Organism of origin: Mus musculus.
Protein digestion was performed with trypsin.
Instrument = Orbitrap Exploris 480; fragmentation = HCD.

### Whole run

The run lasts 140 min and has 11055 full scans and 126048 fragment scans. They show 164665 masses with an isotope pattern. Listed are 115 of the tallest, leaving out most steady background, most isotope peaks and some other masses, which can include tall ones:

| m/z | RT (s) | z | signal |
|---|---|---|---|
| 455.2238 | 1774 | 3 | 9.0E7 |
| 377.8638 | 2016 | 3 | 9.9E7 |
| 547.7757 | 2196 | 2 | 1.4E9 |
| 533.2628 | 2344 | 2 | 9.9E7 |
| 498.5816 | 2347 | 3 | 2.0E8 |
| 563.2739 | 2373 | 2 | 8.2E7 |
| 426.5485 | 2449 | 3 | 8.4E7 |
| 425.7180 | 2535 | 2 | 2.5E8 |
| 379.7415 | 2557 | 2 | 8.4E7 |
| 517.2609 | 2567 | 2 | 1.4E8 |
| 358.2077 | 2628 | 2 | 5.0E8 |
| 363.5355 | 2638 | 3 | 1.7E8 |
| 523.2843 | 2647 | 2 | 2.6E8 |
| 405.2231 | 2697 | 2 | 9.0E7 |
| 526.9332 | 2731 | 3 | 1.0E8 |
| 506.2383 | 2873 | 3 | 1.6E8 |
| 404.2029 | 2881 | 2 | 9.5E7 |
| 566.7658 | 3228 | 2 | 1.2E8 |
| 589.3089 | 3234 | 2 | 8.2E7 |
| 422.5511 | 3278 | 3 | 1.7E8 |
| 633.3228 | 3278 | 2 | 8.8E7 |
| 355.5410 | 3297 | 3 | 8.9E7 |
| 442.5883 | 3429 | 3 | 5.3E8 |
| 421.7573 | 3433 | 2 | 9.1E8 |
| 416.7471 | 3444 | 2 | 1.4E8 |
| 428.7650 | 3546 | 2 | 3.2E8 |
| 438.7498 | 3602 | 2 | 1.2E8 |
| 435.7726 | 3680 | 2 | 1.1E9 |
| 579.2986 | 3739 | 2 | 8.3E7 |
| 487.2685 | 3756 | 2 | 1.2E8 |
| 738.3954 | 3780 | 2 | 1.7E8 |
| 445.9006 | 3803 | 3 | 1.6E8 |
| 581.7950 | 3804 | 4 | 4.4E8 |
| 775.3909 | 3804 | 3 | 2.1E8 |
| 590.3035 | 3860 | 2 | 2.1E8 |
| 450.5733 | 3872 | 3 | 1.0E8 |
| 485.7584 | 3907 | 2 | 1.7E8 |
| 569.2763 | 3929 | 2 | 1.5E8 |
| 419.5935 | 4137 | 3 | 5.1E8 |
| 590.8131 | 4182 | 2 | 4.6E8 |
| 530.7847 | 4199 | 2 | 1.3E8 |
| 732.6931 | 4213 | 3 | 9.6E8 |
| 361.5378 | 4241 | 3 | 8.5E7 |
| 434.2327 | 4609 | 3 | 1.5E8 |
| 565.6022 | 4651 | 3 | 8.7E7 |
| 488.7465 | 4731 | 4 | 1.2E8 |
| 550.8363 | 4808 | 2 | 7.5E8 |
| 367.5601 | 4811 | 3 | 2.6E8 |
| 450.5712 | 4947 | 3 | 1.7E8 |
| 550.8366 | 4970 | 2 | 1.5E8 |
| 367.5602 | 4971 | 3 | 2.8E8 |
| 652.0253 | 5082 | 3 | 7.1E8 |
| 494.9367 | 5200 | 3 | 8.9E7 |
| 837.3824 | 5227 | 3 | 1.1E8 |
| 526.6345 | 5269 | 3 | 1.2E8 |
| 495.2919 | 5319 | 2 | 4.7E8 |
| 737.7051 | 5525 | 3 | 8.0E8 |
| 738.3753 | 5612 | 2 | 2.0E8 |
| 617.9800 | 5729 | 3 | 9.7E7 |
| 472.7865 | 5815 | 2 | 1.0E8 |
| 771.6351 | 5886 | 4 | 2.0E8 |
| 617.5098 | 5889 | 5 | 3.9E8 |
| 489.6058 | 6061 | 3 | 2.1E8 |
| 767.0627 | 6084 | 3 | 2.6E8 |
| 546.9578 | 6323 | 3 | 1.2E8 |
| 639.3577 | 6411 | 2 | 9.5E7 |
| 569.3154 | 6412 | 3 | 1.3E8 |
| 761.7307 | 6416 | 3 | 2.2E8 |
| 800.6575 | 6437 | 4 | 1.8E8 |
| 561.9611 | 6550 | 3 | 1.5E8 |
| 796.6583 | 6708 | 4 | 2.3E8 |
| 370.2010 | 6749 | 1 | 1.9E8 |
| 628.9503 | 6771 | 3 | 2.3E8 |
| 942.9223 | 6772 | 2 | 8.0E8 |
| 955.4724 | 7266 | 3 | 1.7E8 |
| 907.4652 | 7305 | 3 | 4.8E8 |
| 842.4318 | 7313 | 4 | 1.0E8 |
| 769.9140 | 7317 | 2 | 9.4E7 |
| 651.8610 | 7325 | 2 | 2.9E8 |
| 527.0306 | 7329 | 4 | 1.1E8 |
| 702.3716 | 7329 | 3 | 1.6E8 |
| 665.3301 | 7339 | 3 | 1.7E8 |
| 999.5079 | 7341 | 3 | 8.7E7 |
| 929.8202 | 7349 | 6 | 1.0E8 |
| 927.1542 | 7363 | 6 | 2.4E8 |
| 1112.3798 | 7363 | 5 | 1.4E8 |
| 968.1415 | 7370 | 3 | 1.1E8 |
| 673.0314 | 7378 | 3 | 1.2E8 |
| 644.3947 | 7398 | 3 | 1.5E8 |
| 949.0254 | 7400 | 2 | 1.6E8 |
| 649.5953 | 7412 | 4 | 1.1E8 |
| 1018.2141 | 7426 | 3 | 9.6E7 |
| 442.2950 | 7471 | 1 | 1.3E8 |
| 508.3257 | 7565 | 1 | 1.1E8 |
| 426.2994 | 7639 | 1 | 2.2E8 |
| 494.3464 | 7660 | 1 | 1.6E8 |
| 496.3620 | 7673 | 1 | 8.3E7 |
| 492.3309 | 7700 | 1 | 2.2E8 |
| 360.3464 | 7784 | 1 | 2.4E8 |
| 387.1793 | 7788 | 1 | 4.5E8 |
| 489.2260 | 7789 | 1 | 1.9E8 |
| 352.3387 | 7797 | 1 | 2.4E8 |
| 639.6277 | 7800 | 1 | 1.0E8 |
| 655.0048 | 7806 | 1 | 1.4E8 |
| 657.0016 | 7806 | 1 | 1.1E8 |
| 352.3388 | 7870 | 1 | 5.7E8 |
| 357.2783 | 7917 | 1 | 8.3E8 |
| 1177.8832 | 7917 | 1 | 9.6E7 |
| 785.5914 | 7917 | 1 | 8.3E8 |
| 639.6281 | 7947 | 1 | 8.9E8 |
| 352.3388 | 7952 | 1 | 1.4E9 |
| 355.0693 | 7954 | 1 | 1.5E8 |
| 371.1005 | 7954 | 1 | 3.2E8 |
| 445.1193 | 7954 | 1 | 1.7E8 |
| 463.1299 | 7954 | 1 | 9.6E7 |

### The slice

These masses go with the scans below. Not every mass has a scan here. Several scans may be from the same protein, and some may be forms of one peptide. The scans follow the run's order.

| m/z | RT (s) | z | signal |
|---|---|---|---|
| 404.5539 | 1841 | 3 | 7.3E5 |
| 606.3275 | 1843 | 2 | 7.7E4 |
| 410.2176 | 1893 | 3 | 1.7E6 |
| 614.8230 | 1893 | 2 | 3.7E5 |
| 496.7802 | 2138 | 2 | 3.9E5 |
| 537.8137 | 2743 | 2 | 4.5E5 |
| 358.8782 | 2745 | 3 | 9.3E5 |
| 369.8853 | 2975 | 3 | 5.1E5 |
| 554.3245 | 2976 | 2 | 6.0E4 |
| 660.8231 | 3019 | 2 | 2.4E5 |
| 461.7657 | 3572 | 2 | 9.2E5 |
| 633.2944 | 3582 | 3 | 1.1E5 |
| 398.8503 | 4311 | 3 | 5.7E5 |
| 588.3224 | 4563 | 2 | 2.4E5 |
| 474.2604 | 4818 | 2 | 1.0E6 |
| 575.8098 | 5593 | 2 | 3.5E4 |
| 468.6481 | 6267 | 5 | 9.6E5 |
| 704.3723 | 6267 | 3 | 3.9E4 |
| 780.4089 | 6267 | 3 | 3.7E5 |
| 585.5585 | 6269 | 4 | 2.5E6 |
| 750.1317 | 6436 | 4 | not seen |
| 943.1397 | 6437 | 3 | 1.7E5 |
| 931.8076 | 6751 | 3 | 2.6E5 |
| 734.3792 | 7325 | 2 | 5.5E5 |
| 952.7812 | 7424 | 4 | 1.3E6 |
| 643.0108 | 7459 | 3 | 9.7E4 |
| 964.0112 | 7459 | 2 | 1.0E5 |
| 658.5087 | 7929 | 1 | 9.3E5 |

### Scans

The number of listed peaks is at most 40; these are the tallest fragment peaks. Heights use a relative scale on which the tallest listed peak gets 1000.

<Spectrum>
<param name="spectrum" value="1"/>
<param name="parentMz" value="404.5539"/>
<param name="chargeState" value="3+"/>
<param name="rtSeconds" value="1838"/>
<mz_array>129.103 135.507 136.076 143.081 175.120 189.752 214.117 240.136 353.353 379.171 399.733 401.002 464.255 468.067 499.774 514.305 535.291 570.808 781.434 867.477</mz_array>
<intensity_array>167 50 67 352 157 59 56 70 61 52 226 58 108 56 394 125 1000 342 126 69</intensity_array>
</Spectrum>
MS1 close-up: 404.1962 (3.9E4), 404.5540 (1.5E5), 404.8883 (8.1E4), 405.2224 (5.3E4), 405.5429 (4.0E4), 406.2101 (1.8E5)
Peak annotations:
- y1 +R, 175.120
- y4 +PLE, 514.305
- y7²⁺ +GAR, 399.733
- y8²⁺ +E, 464.255
- y9²⁺ +A, 499.774
- y10²⁺ +A, 535.291
- y11²⁺ +A, 570.808
- b2 +AA, 143.081
- b3 +A, 214.117
- y7-NH3, 781.434
Peptide call: AAAAEGARPLER
P(correct): 0.99
Also possible: none in contention

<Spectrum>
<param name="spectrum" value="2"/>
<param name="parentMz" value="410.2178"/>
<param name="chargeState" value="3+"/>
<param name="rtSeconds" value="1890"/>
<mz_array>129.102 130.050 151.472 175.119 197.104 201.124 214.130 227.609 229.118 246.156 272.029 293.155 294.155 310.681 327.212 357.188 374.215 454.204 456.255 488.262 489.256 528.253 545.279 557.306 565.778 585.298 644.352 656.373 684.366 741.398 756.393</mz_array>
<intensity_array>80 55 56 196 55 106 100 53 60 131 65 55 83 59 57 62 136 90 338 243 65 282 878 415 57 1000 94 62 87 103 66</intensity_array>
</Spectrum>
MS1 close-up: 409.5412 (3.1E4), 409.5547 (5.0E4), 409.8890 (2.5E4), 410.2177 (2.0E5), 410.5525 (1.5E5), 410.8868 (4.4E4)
Peak annotations:
- y1 +R, 175.119
- y2 +A, 246.156
- y3 +Q, 374.215
- y4 +N, 488.262
- y5 +G, 545.279
- y6 +V, 644.352
- b2 +GR, 214.130
- b3 +L, 327.212
- b4 +E, 456.255
- b5 +E, 585.298
- b5²⁺, 293.155
- b6 +V, 684.366
- b7 +G, 741.398
- y3-NH3, 357.188
- y5-NH3, 528.253
- b2-NH3, 197.104
- a5, 557.306
- a6, 656.373
- EV-CO internal, 201.124
- EV internal, 229.118
Peptide call: GRLEEVGNQAR
P(correct): 0.99
Also possible: none in contention

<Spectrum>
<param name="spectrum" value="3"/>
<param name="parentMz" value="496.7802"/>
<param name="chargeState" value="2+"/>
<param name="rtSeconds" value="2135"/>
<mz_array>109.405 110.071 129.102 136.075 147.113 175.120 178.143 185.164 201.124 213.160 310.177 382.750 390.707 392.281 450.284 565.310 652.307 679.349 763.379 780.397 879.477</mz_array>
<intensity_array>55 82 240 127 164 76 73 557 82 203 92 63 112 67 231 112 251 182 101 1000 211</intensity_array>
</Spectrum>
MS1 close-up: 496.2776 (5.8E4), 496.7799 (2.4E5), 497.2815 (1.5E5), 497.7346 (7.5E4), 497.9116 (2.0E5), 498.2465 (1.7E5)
Peak annotations:
- y1 +K, 147.113
- y3 +FR, 450.284
- y4 +D, 565.310
- y5 +N, 679.349
- y6 +T, 780.397
- y6²⁺, 390.707
- y7 +V, 879.477
- b2 +IV, 213.160
- y1-H2O, 129.102
- y6-NH3, 763.379
- a2, 185.164
- VT internal, 201.124
Peptide call: IVTNDFRK
P(correct): 0.99
Also possible: none in contention

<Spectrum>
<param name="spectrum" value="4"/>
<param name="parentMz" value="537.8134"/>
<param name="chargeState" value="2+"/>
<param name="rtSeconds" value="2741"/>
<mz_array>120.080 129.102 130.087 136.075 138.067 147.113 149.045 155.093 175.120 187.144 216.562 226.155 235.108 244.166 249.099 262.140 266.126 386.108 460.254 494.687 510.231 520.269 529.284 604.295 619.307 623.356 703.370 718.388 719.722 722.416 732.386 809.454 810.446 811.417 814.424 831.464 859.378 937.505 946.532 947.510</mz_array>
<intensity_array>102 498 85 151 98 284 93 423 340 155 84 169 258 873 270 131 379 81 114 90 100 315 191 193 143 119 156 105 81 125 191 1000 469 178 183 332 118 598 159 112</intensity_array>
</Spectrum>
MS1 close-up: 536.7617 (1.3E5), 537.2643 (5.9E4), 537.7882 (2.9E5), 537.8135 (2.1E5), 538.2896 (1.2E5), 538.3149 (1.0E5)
Peak annotations:
- y1 +K, 147.113
- y2 +P, 244.166
- y8, 946.532
- b2 +KP, 226.155
- b5 +ETY, 619.307
- b6 +L, 732.386
- b7 +V, 831.464
- y1-H2O, 129.102
- y1-NH3, 130.087
- b7-NH3, 814.424
- PETYL internal, 604.295
- PETYLV internal, 703.370
- imm. Y, 136.075
Peptide call: KPETYLVPK
P(correct): 0.99
Also possible: none in contention

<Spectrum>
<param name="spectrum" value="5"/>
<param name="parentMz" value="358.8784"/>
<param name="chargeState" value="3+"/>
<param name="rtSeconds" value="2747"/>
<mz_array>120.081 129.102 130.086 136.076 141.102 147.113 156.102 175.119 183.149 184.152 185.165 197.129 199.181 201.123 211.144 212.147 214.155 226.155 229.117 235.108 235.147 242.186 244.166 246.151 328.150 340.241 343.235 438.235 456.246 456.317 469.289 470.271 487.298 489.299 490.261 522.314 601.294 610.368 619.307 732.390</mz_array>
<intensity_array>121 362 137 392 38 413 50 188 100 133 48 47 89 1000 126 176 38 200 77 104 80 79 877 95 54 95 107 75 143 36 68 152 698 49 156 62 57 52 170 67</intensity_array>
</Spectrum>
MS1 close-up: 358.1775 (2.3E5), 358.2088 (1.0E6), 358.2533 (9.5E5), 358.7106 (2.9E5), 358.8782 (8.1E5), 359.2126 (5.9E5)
The same neutral mass as scan 4, in a different charge state and at about the same time. Shared peaks include that scan's b2, b5, b6, y1 and y2.
Peak annotations:
- y1 +K, 147.113
- y2 +P, 244.166
- y3 +V, 343.235
- y4 +L, 456.317
- b2 +KP, 226.155
- b4 +ET, 456.246
- b5 +Y, 619.307
- b6 +L, 732.390
- y1-H2O, 129.102
- y1-NH3, 130.086
- b4-H2O, 438.235
- b5-H2O, 601.294
- PET internal, 328.150
- imm. Y, 136.076
Peptide call: KPETYLVPK
P(correct): 0.99
Also possible: none in contention

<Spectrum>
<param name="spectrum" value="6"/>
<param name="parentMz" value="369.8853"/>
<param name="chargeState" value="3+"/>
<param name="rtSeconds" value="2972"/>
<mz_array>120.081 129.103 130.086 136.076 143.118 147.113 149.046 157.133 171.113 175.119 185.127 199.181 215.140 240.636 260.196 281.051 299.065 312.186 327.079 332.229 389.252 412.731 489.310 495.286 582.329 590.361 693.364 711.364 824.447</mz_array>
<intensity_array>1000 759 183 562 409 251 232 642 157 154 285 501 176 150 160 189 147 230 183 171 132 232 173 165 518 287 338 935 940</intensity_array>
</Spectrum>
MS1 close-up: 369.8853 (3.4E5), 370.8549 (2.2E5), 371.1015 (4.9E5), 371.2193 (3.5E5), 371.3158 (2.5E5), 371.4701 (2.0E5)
Peak annotations:
- y1 +K, 147.113
- y3 +KG, 332.229
- y4 +Y, 495.286
- y5 +S, 582.329
- y6 +E, 711.364
- y7 +I, 824.447
- y7²⁺, 412.731
- b2 +VA, 171.113
- y1-H2O, 129.103
- y1-NH3, 130.086
- y6-H2O, 693.364
- a2, 143.118
- AI-CO internal, 157.133
- AI internal, 185.127
- imm. Y, 136.076
Peptide call: VAIIESYKGK
P(correct): 0.99
Also possible: none in contention

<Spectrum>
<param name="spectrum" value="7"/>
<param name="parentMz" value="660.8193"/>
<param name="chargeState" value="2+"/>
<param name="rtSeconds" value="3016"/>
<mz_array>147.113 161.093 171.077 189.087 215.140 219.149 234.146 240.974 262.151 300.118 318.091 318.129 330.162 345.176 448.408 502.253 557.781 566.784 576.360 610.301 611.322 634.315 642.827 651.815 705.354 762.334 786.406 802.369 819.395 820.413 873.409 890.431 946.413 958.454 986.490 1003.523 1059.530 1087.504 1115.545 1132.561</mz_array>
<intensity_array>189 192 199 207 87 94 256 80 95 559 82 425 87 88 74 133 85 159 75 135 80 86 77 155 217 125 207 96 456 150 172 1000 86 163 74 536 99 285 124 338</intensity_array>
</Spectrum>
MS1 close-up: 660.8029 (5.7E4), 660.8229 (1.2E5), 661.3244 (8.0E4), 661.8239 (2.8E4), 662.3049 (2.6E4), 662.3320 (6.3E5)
Peak annotations:
- y1 +K, 147.113
- y2 +S, 234.146
- y5 +RDE, 634.315
- y6 +A, 705.354
- y7 +N, 819.395
- y8 +A, 890.431
- y9 +L, 1003.523
- y10 +E, 1132.561
- y10²⁺, 566.784
- y11²⁺ +S, 610.301
- b2 +TS, 189.087
- b3 +E, 318.129
- b5 +LA, 502.253
- b9, 958.454
- b10 +E, 1087.504
- y3-H2O, 345.176
- y7-NH3, 802.369
- y8-NH3, 873.409
- y9-NH3, 986.490
- y10-NH3, 1115.545
- y10-H2O²⁺, 557.781
- b2-H2O, 171.077
- b3-H2O, 300.118
- a2, 161.093
- parent-H2O²⁺, 651.815
Peptide call: TSELANARDESK
P(correct): 0.90
Also possible: none in contention

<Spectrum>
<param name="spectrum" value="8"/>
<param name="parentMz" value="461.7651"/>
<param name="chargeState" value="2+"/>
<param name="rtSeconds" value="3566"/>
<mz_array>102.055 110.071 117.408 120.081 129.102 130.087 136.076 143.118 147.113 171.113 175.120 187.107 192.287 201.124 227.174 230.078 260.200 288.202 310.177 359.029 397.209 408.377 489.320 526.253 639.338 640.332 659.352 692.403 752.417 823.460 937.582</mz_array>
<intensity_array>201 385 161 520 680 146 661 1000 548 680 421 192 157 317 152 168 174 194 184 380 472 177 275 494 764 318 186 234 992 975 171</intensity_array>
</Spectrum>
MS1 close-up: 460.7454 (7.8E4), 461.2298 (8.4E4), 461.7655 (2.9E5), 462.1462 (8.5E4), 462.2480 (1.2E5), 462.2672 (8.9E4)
Relative to scan 6, the neutral mass is about 185.12 Da lighter. The peaks in common include scan 6's b2 and y1. Moved by the same mass: scan 6's y5 to 397.209 (y3 here), y6 to 526.253 (y4 here), y7 to 639.338 (y5 here).
Peak annotations:
- y1 +K, 147.113
- y2 +Y, 310.177
- y3 +S, 397.209
- y4 +E, 526.253
- y5 +I, 639.338
- y6 +I, 752.417
- y7 +A, 823.460
- b2 +VA, 171.113
- y1-H2O, 129.102
- y1-NH3, 130.087
- a2, 143.118
- II internal, 227.174
- imm. E, 102.055
- imm. Y, 136.076
Peptide call: VAIIESYK
P(correct): 0.99
Also possible: none in contention

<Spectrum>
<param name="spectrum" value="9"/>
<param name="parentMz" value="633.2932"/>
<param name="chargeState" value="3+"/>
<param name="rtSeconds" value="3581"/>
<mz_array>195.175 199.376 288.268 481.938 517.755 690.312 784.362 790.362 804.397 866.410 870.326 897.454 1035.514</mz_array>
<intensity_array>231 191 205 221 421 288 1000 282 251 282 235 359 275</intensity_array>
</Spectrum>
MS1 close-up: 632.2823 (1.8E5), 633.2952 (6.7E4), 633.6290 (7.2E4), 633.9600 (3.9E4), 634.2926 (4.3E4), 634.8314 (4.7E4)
Peak annotations:
- y7, 784.362
- y8 +I, 897.454
- y9²⁺ +H, 517.755
- y12²⁺ +DTE, 690.312
- y14²⁺ +SL, 790.362
Peptide call: FGNSLDTEHISSSGQYR
P(correct): 0.90
Also possible: none in contention

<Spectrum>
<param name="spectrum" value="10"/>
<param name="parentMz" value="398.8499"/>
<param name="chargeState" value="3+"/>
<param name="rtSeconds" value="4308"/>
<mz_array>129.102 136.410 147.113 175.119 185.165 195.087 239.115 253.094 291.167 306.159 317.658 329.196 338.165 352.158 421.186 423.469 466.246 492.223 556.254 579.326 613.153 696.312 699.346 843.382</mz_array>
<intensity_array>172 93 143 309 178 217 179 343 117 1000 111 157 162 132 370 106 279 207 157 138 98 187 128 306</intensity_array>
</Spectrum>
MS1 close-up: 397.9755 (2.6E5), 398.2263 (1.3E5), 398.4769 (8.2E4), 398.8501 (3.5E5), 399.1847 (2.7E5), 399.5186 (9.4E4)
Peak annotations:
- y1 +R, 175.119
- y2 +M, 306.159
- y3 +D, 421.186
- y4 +A, 492.223
- y6 +GF, 696.312
- y7 +F, 843.382
- b3 +VDH, 352.158
- b5 +FG, 556.254
- DH internal, 253.094
Peptide call: VDHFGFADMR
P(correct): 0.99
Also possible: none in contention

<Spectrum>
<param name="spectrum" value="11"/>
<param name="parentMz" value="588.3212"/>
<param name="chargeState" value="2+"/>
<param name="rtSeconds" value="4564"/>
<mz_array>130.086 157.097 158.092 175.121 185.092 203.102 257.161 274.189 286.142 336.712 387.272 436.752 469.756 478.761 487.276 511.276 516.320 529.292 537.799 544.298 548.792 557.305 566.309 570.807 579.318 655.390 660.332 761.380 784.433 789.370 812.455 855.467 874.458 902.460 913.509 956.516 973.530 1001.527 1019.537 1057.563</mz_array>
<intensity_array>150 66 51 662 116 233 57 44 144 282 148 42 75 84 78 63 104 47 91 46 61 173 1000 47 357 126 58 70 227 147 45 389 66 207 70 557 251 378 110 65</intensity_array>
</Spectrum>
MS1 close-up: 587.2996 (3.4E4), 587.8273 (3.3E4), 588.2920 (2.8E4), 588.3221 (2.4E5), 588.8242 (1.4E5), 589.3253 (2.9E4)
Peak annotations:
- y1 +R, 175.121
- y2 +V, 274.189
- y3 +I, 387.272
- y4 +E, 516.320
- y5²⁺ +R, 336.712
- y7²⁺ +AE, 436.752
- y8²⁺ +T, 487.276
- y9²⁺ +T, 537.799
- b2 +TT, 203.102
- b6, 660.332
- b7 +E, 789.370
- b8 +I, 902.460
- b9 +V, 1001.527
- y1-NH3, 158.092
- y2-NH3, 257.161
- y5-NH3, 655.390
- y6-NH3, 784.433
- y7-NH3, 855.467
- y8-NH3, 956.516
- y8-NH3²⁺, 478.761
- y9-NH3, 1057.563
- y9-NH3²⁺, 529.292
- b2-H2O, 185.092
- b3-H2O, 286.142
- a7, 761.380
- a8, 874.458
- a9, 973.530
- parent-H2O²⁺, 579.318
Peptide call: TTTAEREIVR
P(correct): 0.99
Also possible: none in contention

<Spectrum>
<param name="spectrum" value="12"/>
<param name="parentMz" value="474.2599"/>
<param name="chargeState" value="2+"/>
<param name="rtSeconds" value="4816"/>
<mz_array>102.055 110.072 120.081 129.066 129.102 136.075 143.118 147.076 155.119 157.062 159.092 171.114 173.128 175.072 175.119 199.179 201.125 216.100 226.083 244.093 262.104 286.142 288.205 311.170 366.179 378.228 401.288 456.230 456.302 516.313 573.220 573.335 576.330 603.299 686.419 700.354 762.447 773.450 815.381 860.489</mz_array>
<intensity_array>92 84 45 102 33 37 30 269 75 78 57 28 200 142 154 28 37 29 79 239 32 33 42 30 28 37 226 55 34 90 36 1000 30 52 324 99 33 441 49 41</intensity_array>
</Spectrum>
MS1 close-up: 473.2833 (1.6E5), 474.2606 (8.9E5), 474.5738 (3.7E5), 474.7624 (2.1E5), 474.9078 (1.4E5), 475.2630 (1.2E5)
Peak annotations:
- y1 +R, 175.119
- y2 +L, 288.205
- y3 +L, 401.288
- y4 +D, 516.313
- y5 +G, 573.335
- y6 +L, 686.419
- y7 +S, 773.450
- y8 +S, 860.489
- b2 +SS, 175.072
- b3 +S, 262.104
- y7-H2O²⁺, 378.228
- b2-H2O, 157.062
- b3-H2O, 244.093
- a2, 147.076
- SL-CO internal, 173.128
- SL internal, 201.125
- LGD internal, 286.142
Peptide call: SSSLGDLLR
P(correct): 0.99
Also possible: none in contention
Another precursor seems to contribute: VAWHIDPFGHSR (3+, m/z 474.57): b2 171.114, y4 456.230, y5 603.299, y6 700.354, y7 815.381

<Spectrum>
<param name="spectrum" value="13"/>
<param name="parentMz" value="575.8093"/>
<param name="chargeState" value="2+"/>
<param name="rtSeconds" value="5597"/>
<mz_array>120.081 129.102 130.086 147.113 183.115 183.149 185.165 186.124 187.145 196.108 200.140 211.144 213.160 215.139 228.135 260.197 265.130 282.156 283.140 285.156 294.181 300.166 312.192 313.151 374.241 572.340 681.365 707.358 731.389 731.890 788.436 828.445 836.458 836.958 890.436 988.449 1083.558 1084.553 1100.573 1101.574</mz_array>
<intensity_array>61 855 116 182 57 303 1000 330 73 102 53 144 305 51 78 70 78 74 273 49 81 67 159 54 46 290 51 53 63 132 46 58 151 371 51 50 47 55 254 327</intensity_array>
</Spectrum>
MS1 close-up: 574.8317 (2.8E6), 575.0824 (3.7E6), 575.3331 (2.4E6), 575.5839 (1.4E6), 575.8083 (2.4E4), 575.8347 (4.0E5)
Peak annotations: none
Peptide call: not identified

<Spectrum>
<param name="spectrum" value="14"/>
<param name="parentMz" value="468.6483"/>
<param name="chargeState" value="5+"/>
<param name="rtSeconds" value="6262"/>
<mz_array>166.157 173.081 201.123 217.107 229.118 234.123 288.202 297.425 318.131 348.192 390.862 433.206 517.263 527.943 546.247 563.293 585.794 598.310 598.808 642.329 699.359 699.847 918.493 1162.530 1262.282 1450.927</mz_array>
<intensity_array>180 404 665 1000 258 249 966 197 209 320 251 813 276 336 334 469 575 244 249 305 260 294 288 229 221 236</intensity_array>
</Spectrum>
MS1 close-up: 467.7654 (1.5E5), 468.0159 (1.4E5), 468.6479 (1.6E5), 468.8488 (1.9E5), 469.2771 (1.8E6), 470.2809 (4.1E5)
Peak annotations:
- y2 +LR, 288.202
- y8, 918.493
- y9²⁺ +D, 517.263
- y10²⁺ +H, 585.794
- y10³⁺, 390.862
- y11²⁺ +I, 642.329
- y12²⁺ +N, 699.359
- y14³⁺ +AI, 527.943
- b2 +DI, 229.118
- b5 +TDT, 546.247
- a2, 201.123
- TDT internal, 318.131
Peptide call: DITDTLVAINIHDGAHHLDLR
P(correct): 0.90
Also possible: none in contention

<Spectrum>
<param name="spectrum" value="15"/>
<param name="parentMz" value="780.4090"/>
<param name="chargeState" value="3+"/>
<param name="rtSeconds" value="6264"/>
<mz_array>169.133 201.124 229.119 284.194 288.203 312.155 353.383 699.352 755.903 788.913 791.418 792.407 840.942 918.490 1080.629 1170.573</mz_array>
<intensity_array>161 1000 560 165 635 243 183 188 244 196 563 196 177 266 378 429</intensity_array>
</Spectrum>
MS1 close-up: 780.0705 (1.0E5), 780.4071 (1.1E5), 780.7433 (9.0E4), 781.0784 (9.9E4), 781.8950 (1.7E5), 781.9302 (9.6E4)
The same neutral mass as scan 14, at another charge and at about the same time. Recurring here: scan 14's b2, y2, y8 and y12²⁺.
Peak annotations:
- y2 +LR, 288.203
- y8, 918.490
- y10 +HD, 1170.573
- y12²⁺ +NI, 699.352
- y13²⁺ +I, 755.903
- y14²⁺ +A, 791.418
- y15²⁺ +V, 840.942
- b2 +DI, 229.119
- b3-H2O, 312.155
- a2, 201.124
Peptide call: DITDTLVAINIHDGAHHLDLR
P(correct): 0.90
Also possible: none in contention

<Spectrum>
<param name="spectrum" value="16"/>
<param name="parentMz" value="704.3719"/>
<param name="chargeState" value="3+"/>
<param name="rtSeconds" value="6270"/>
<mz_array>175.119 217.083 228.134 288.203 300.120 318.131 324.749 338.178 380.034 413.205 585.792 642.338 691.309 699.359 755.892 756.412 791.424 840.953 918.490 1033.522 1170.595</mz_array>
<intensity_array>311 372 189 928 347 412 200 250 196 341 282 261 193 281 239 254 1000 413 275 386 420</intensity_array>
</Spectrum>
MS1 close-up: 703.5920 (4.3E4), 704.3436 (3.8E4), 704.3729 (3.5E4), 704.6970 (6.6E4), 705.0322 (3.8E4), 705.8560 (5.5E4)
Against scan 14, the neutral mass is about 228.11 Da lighter. The two peak together, so the shorter may have broken off the longer in the ion source. The peaks in common include that scan's y2, y8, y10²⁺, y11²⁺ and y12²⁺. Moved by the same mass: that scan's b5 to 318.131 (b3 here).
Peak annotations:
- y1 +R, 175.119
- y2 +L, 288.203
- y8, 918.490
- y9 +D, 1033.522
- y10 +H, 1170.595
- y10²⁺, 585.792
- y11²⁺ +I, 642.338
- y12²⁺ +N, 699.359
- y13²⁺ +I, 755.892
- y14²⁺ +A, 791.424
- y15²⁺ +V, 840.953
- b2 +TD, 217.083
- b3 +T, 318.131
- b3-H2O, 300.120
- b4-H2O, 413.205
- IN internal, 228.134
Peptide call: TDTLVAINIHDGAHHLDLR
P(correct): 0.99
Also possible: none in contention

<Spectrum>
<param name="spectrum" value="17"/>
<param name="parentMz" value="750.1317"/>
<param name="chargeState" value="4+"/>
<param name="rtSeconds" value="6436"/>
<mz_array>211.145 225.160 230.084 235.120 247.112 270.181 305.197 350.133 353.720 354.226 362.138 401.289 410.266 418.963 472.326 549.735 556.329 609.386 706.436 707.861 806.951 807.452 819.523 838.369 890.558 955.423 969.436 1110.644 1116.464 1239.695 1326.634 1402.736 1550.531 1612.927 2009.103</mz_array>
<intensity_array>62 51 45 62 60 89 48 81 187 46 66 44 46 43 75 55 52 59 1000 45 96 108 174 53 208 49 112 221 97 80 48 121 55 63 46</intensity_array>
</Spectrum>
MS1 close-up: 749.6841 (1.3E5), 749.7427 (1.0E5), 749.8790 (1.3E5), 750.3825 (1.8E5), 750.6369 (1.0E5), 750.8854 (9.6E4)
Peak annotations:
- y3 +ILR, 401.289
- y4 +A, 472.326
- y5 +H, 609.386
- y5²⁺, 305.197
- y6 +P, 706.436
- y6²⁺, 353.720
- y7 +L, 819.523
- y7²⁺, 410.266
- y8 +A, 890.558
- y10 +GY, 1110.644
- y11 +E, 1239.695
- y12 +Y, 1402.736
- y14²⁺ +PI, 806.951
- b3 +GIV, 270.181
- PI internal, 211.145
- PH internal, 235.120
- VM[Oxidation] internal, 247.112
- VM[Oxidation]D internal, 362.138
- y14²⁺ isotope, 807.452
Peptide call: GIVM[Oxidation]DSGDGVTHTVPIYEGYALPHAILR
P(correct): 0.90
Also possible: none in contention

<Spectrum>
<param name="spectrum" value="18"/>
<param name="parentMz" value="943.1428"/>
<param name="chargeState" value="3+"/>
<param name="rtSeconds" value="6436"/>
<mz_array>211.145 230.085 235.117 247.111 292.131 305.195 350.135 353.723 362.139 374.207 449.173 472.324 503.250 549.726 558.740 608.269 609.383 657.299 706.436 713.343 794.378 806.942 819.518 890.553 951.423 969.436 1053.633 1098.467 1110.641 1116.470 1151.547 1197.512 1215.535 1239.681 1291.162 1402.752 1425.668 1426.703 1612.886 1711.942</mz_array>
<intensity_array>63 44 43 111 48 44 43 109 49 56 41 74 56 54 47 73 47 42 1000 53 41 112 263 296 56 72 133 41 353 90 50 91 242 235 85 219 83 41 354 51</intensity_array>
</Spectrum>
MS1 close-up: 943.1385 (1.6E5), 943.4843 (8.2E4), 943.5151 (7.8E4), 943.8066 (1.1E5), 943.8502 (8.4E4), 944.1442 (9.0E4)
Relative to scan 17, this peptide measures about 170.09 Da lighter. Shared peaks include scan 17's y6, y6²⁺, y7, y8, y10, y11, y12 and y14²⁺.
Peak annotations:
- y4, 472.324
- y5 +H, 609.383
- y5²⁺, 305.195
- y6 +P, 706.436
- y6²⁺, 353.723
- y7 +L, 819.518
- y8 +A, 890.553
- y9 +Y, 1053.633
- y10 +G, 1110.641
- y11 +E, 1239.681
- y12 +Y, 1402.752
- y14 +PI, 1612.886
- y14²⁺, 806.942
- y15 +V, 1711.942
- y24²⁺, 1291.162
- b2 +VM[Oxidation], 247.111
- b3 +D, 362.139
- b4 +S, 449.173
- b11, 1116.470
- b11²⁺, 558.740
- b12 +V, 1215.535
- b12²⁺, 608.269
- b14 +PI, 1425.668
- b14²⁺, 713.343
- b18²⁺, 969.436
- b10-CH4SO, 951.423
- b11-H2O, 1098.467
- b11-H2O²⁺, 549.726
- b12-H2O, 1197.512
- PI internal, 211.145
- PH internal, 235.117
- GYA internal, 292.131
- YEG internal, 350.135
- PIY internal, 374.207
- PIYE internal, 503.250
Peptide call: VM[Oxidation]DSGDGVTHTVPIYEGYALPHAILR
P(correct): 0.99
Also possible: none in contention

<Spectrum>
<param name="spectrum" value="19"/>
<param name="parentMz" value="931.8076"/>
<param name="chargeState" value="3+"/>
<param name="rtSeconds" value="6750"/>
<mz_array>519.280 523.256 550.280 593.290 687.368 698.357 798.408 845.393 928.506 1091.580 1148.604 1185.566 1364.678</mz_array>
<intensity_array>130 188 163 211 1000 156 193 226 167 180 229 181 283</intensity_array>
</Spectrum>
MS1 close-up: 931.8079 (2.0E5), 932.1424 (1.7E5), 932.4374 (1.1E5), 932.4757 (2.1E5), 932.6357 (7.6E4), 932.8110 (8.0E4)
Peak annotations:
- y5, 519.280
- y7 +PA, 687.368
- y9 +LQ, 928.506
- y10 +Y, 1091.580
- y11 +G, 1148.604
- y13 +SE, 1364.678
- b6, 698.357
- b7 +M[Oxidation], 845.393
- b9²⁺ +IS, 523.256
- y8-NH3, 798.408
- b11-H2O, 1185.566
- b11-H2O²⁺, 593.290
Peptide call: NRQEGLM[Oxidation]ISASLLSEGYLQPAGDLSK
P(correct): 0.90
Also possible: none in contention

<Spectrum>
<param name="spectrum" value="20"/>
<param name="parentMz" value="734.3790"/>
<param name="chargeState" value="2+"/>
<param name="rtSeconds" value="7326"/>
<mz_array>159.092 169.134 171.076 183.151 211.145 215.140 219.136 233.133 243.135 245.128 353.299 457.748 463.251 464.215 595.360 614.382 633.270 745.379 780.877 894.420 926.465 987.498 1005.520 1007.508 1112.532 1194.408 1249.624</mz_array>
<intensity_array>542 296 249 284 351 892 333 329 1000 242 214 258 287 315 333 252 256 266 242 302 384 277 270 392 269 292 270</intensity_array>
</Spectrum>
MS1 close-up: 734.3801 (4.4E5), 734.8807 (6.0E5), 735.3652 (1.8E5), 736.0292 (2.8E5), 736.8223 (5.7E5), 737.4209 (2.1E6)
Peak annotations:
- y2 +LS, 219.136
- y4 +PF, 463.251
- y8, 926.465
- y9 +W, 1112.532
- b2 +EL, 243.135
- b8, 1005.520
- b10 +PF, 1249.624
- b8-H2O, 987.498
- a2, 215.140
- PF internal, 245.128
- GYKD internal, 464.215
- imm. W, 159.092
Peptide call: ELLWGYKDPFLS
P(correct): 0.90
Also possible: none in contention

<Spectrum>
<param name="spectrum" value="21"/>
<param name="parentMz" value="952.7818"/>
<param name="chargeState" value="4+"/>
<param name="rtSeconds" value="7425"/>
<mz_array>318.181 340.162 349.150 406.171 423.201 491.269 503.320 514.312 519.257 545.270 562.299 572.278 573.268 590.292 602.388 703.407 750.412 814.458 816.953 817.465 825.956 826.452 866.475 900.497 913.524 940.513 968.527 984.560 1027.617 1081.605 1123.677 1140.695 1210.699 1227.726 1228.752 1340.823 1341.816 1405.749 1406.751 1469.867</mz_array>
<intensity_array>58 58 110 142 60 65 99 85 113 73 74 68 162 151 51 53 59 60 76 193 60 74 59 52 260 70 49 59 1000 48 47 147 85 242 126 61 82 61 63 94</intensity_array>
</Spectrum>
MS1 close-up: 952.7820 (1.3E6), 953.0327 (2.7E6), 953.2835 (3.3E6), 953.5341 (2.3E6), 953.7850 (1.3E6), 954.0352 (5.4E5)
Peak annotations:
- y5, 503.320
- y6 +V, 602.388
- y8 +NT, 817.465
- y10 +PL, 1027.617
- y10²⁺, 514.312
- y11 +L, 1140.695
- y12 +S, 1227.726
- y13 +I, 1340.823
- y14 +E, 1469.867
- b3 +NSF, 349.150
- b4 +G, 406.171
- b5 +L, 519.257
- b6 +A, 590.292
- b18²⁺, 900.497
- y9-NH3, 913.524
- y11-NH3, 1123.677
- y12-NH3, 1210.699
- b6-H2O, 572.278
- b6-NH3, 573.268
- b19-NH3²⁺, 940.513
- a6, 562.299
- FGL internal, 318.181
- PNQ internal, 340.162
- y13 isotope, 1341.816
Peptide call: NSFGLAPAAPLQVHVPLSPNQTVEISLPLNTVGSVLK
P(correct): 0.90
Also possible: none in contention

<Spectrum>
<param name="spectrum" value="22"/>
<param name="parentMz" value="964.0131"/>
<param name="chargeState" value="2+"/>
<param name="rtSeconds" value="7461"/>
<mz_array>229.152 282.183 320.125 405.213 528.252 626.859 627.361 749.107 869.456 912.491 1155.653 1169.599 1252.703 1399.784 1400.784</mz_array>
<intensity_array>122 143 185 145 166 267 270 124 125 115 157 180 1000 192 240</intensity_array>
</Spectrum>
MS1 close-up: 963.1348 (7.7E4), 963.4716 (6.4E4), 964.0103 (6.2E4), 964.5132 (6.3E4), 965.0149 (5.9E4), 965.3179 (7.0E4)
Peak annotations:
- y11, 1155.653
- y12 +P, 1252.703
- y12²⁺, 626.859
- y13 +F, 1399.784
- b5, 528.252
- PAL internal, 282.183
- LFSG internal, 405.213
- y12²⁺ isotope, 627.361
- y13 isotope, 1400.784
Peptide call: MDPALFPPVPLFSGVPSR
P(correct): 0.60
Also possible: none in contention

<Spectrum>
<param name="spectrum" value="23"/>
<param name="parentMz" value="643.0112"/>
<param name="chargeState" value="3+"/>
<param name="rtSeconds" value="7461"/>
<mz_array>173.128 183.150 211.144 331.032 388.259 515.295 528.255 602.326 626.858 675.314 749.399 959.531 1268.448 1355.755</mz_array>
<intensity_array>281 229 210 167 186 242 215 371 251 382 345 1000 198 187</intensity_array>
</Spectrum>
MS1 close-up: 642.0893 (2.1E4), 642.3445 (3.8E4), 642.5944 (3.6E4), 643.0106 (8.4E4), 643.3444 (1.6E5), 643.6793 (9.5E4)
Peak annotations:
- y5, 515.295
- y6 +S, 602.326
- y7 +F, 749.399
- y9 +PL, 959.531
- y12²⁺ +PPV, 626.858
- b5, 528.255
- b6 +F, 675.314
- PL-CO internal, 183.150
- PL internal, 211.144
Peptide call: MDPALFPPVPLFSGVPSR
P(correct): 0.90
Also possible: none in contention

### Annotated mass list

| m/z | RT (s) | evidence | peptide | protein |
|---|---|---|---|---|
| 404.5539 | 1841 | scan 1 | AAAAEGARPLER | Mogs |
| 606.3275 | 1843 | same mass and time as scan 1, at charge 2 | AAAAEGARPLER | Mogs |
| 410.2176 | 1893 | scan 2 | GRLEEVGNQAR | Apoe |
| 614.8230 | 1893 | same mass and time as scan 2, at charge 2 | GRLEEVGNQAR | Apoe |
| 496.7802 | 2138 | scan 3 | IVTNDFRK | Prcp |
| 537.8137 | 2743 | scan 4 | KPETYLVPK | Ncf1 |
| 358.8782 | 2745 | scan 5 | KPETYLVPK | Ncf1 |
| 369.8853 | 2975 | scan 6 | VAIIESYKGK | Cd36 |
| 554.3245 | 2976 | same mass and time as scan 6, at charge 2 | VAIIESYKGK | Cd36 |
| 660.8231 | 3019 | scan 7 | TSELANARDESK | Msn |
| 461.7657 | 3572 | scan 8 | VAIIESYK | Cd36 |
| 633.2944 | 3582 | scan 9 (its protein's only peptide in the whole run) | FGNSLDTEHISSSGQYR | Pirb (rests on one peptide) |
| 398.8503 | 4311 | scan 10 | VDHFGFADMR | Prcp |
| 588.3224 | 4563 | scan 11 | TTTAEREIVR | Actg1 (or a close relative) |
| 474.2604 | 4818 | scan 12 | SSSLGDLLR | Plekho2 |
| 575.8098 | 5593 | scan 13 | unknown | - |
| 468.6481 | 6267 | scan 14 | DITDTLVAINIHDGAHHLDLR | Prcp |
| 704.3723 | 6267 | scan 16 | TDTLVAINIHDGAHHLDLR | Prcp |
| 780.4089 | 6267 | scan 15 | DITDTLVAINIHDGAHHLDLR | Prcp |
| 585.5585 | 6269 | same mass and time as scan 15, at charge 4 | DITDTLVAINIHDGAHHLDLR | Prcp |
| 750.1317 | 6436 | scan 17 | GIVM[Oxidation]DSGDGVTHTVPIYEGYALPHAILR | Actg1 (or a close relative) |
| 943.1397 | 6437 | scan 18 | VM[Oxidation]DSGDGVTHTVPIYEGYALPHAILR | Actg1 (or a close relative) |
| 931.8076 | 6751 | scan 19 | NRQEGLM[Oxidation]ISASLLSEGYLQPAGDLSK | Plek |
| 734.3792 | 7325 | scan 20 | ELLWGYKDPFLS | Cd36 |
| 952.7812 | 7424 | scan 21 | NSFGLAPAAPLQVHVPLSPNQTVEISLPLNTVGSVLK | Ap1b1 |
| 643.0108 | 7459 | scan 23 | MDPALFPPVPLFSGVPSR | Mogs |
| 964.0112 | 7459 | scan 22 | MDPALFPPVPLFSGVPSR (uncertain) | Mogs, if the peptide is right |
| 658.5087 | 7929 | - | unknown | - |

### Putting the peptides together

- Scans 1 and 23: 2 peptides of Mannosyl-oligosaccharide glucosidase (Mogs, Q80UM7). These scans cover residues 10-21 and 421-438 of its 834 residues. Scan 22 may belong here too.
- Scans 3, 10, 14, 15 and 16: 4 peptides of Lysosomal Pro-X carboxypeptidase (Prcp, Q7TMR0). These scans cover residues 55-64, 219-226 and 438-458 of its 491 residues.
- Scans 6, 8 and 20: 3 peptides of Platelet glycoprotein 4 (Cd36, Q08857). These scans cover residues 177-188 and 224-233 of its 472 residues.
- Scans 11, 17 and 18: 3 peptides of Actin, cytoplasmic 2 (Actg1, P63260). These scans cover residues 150-177 and 201-210 of its 375 residues. Each could also come from a close relative.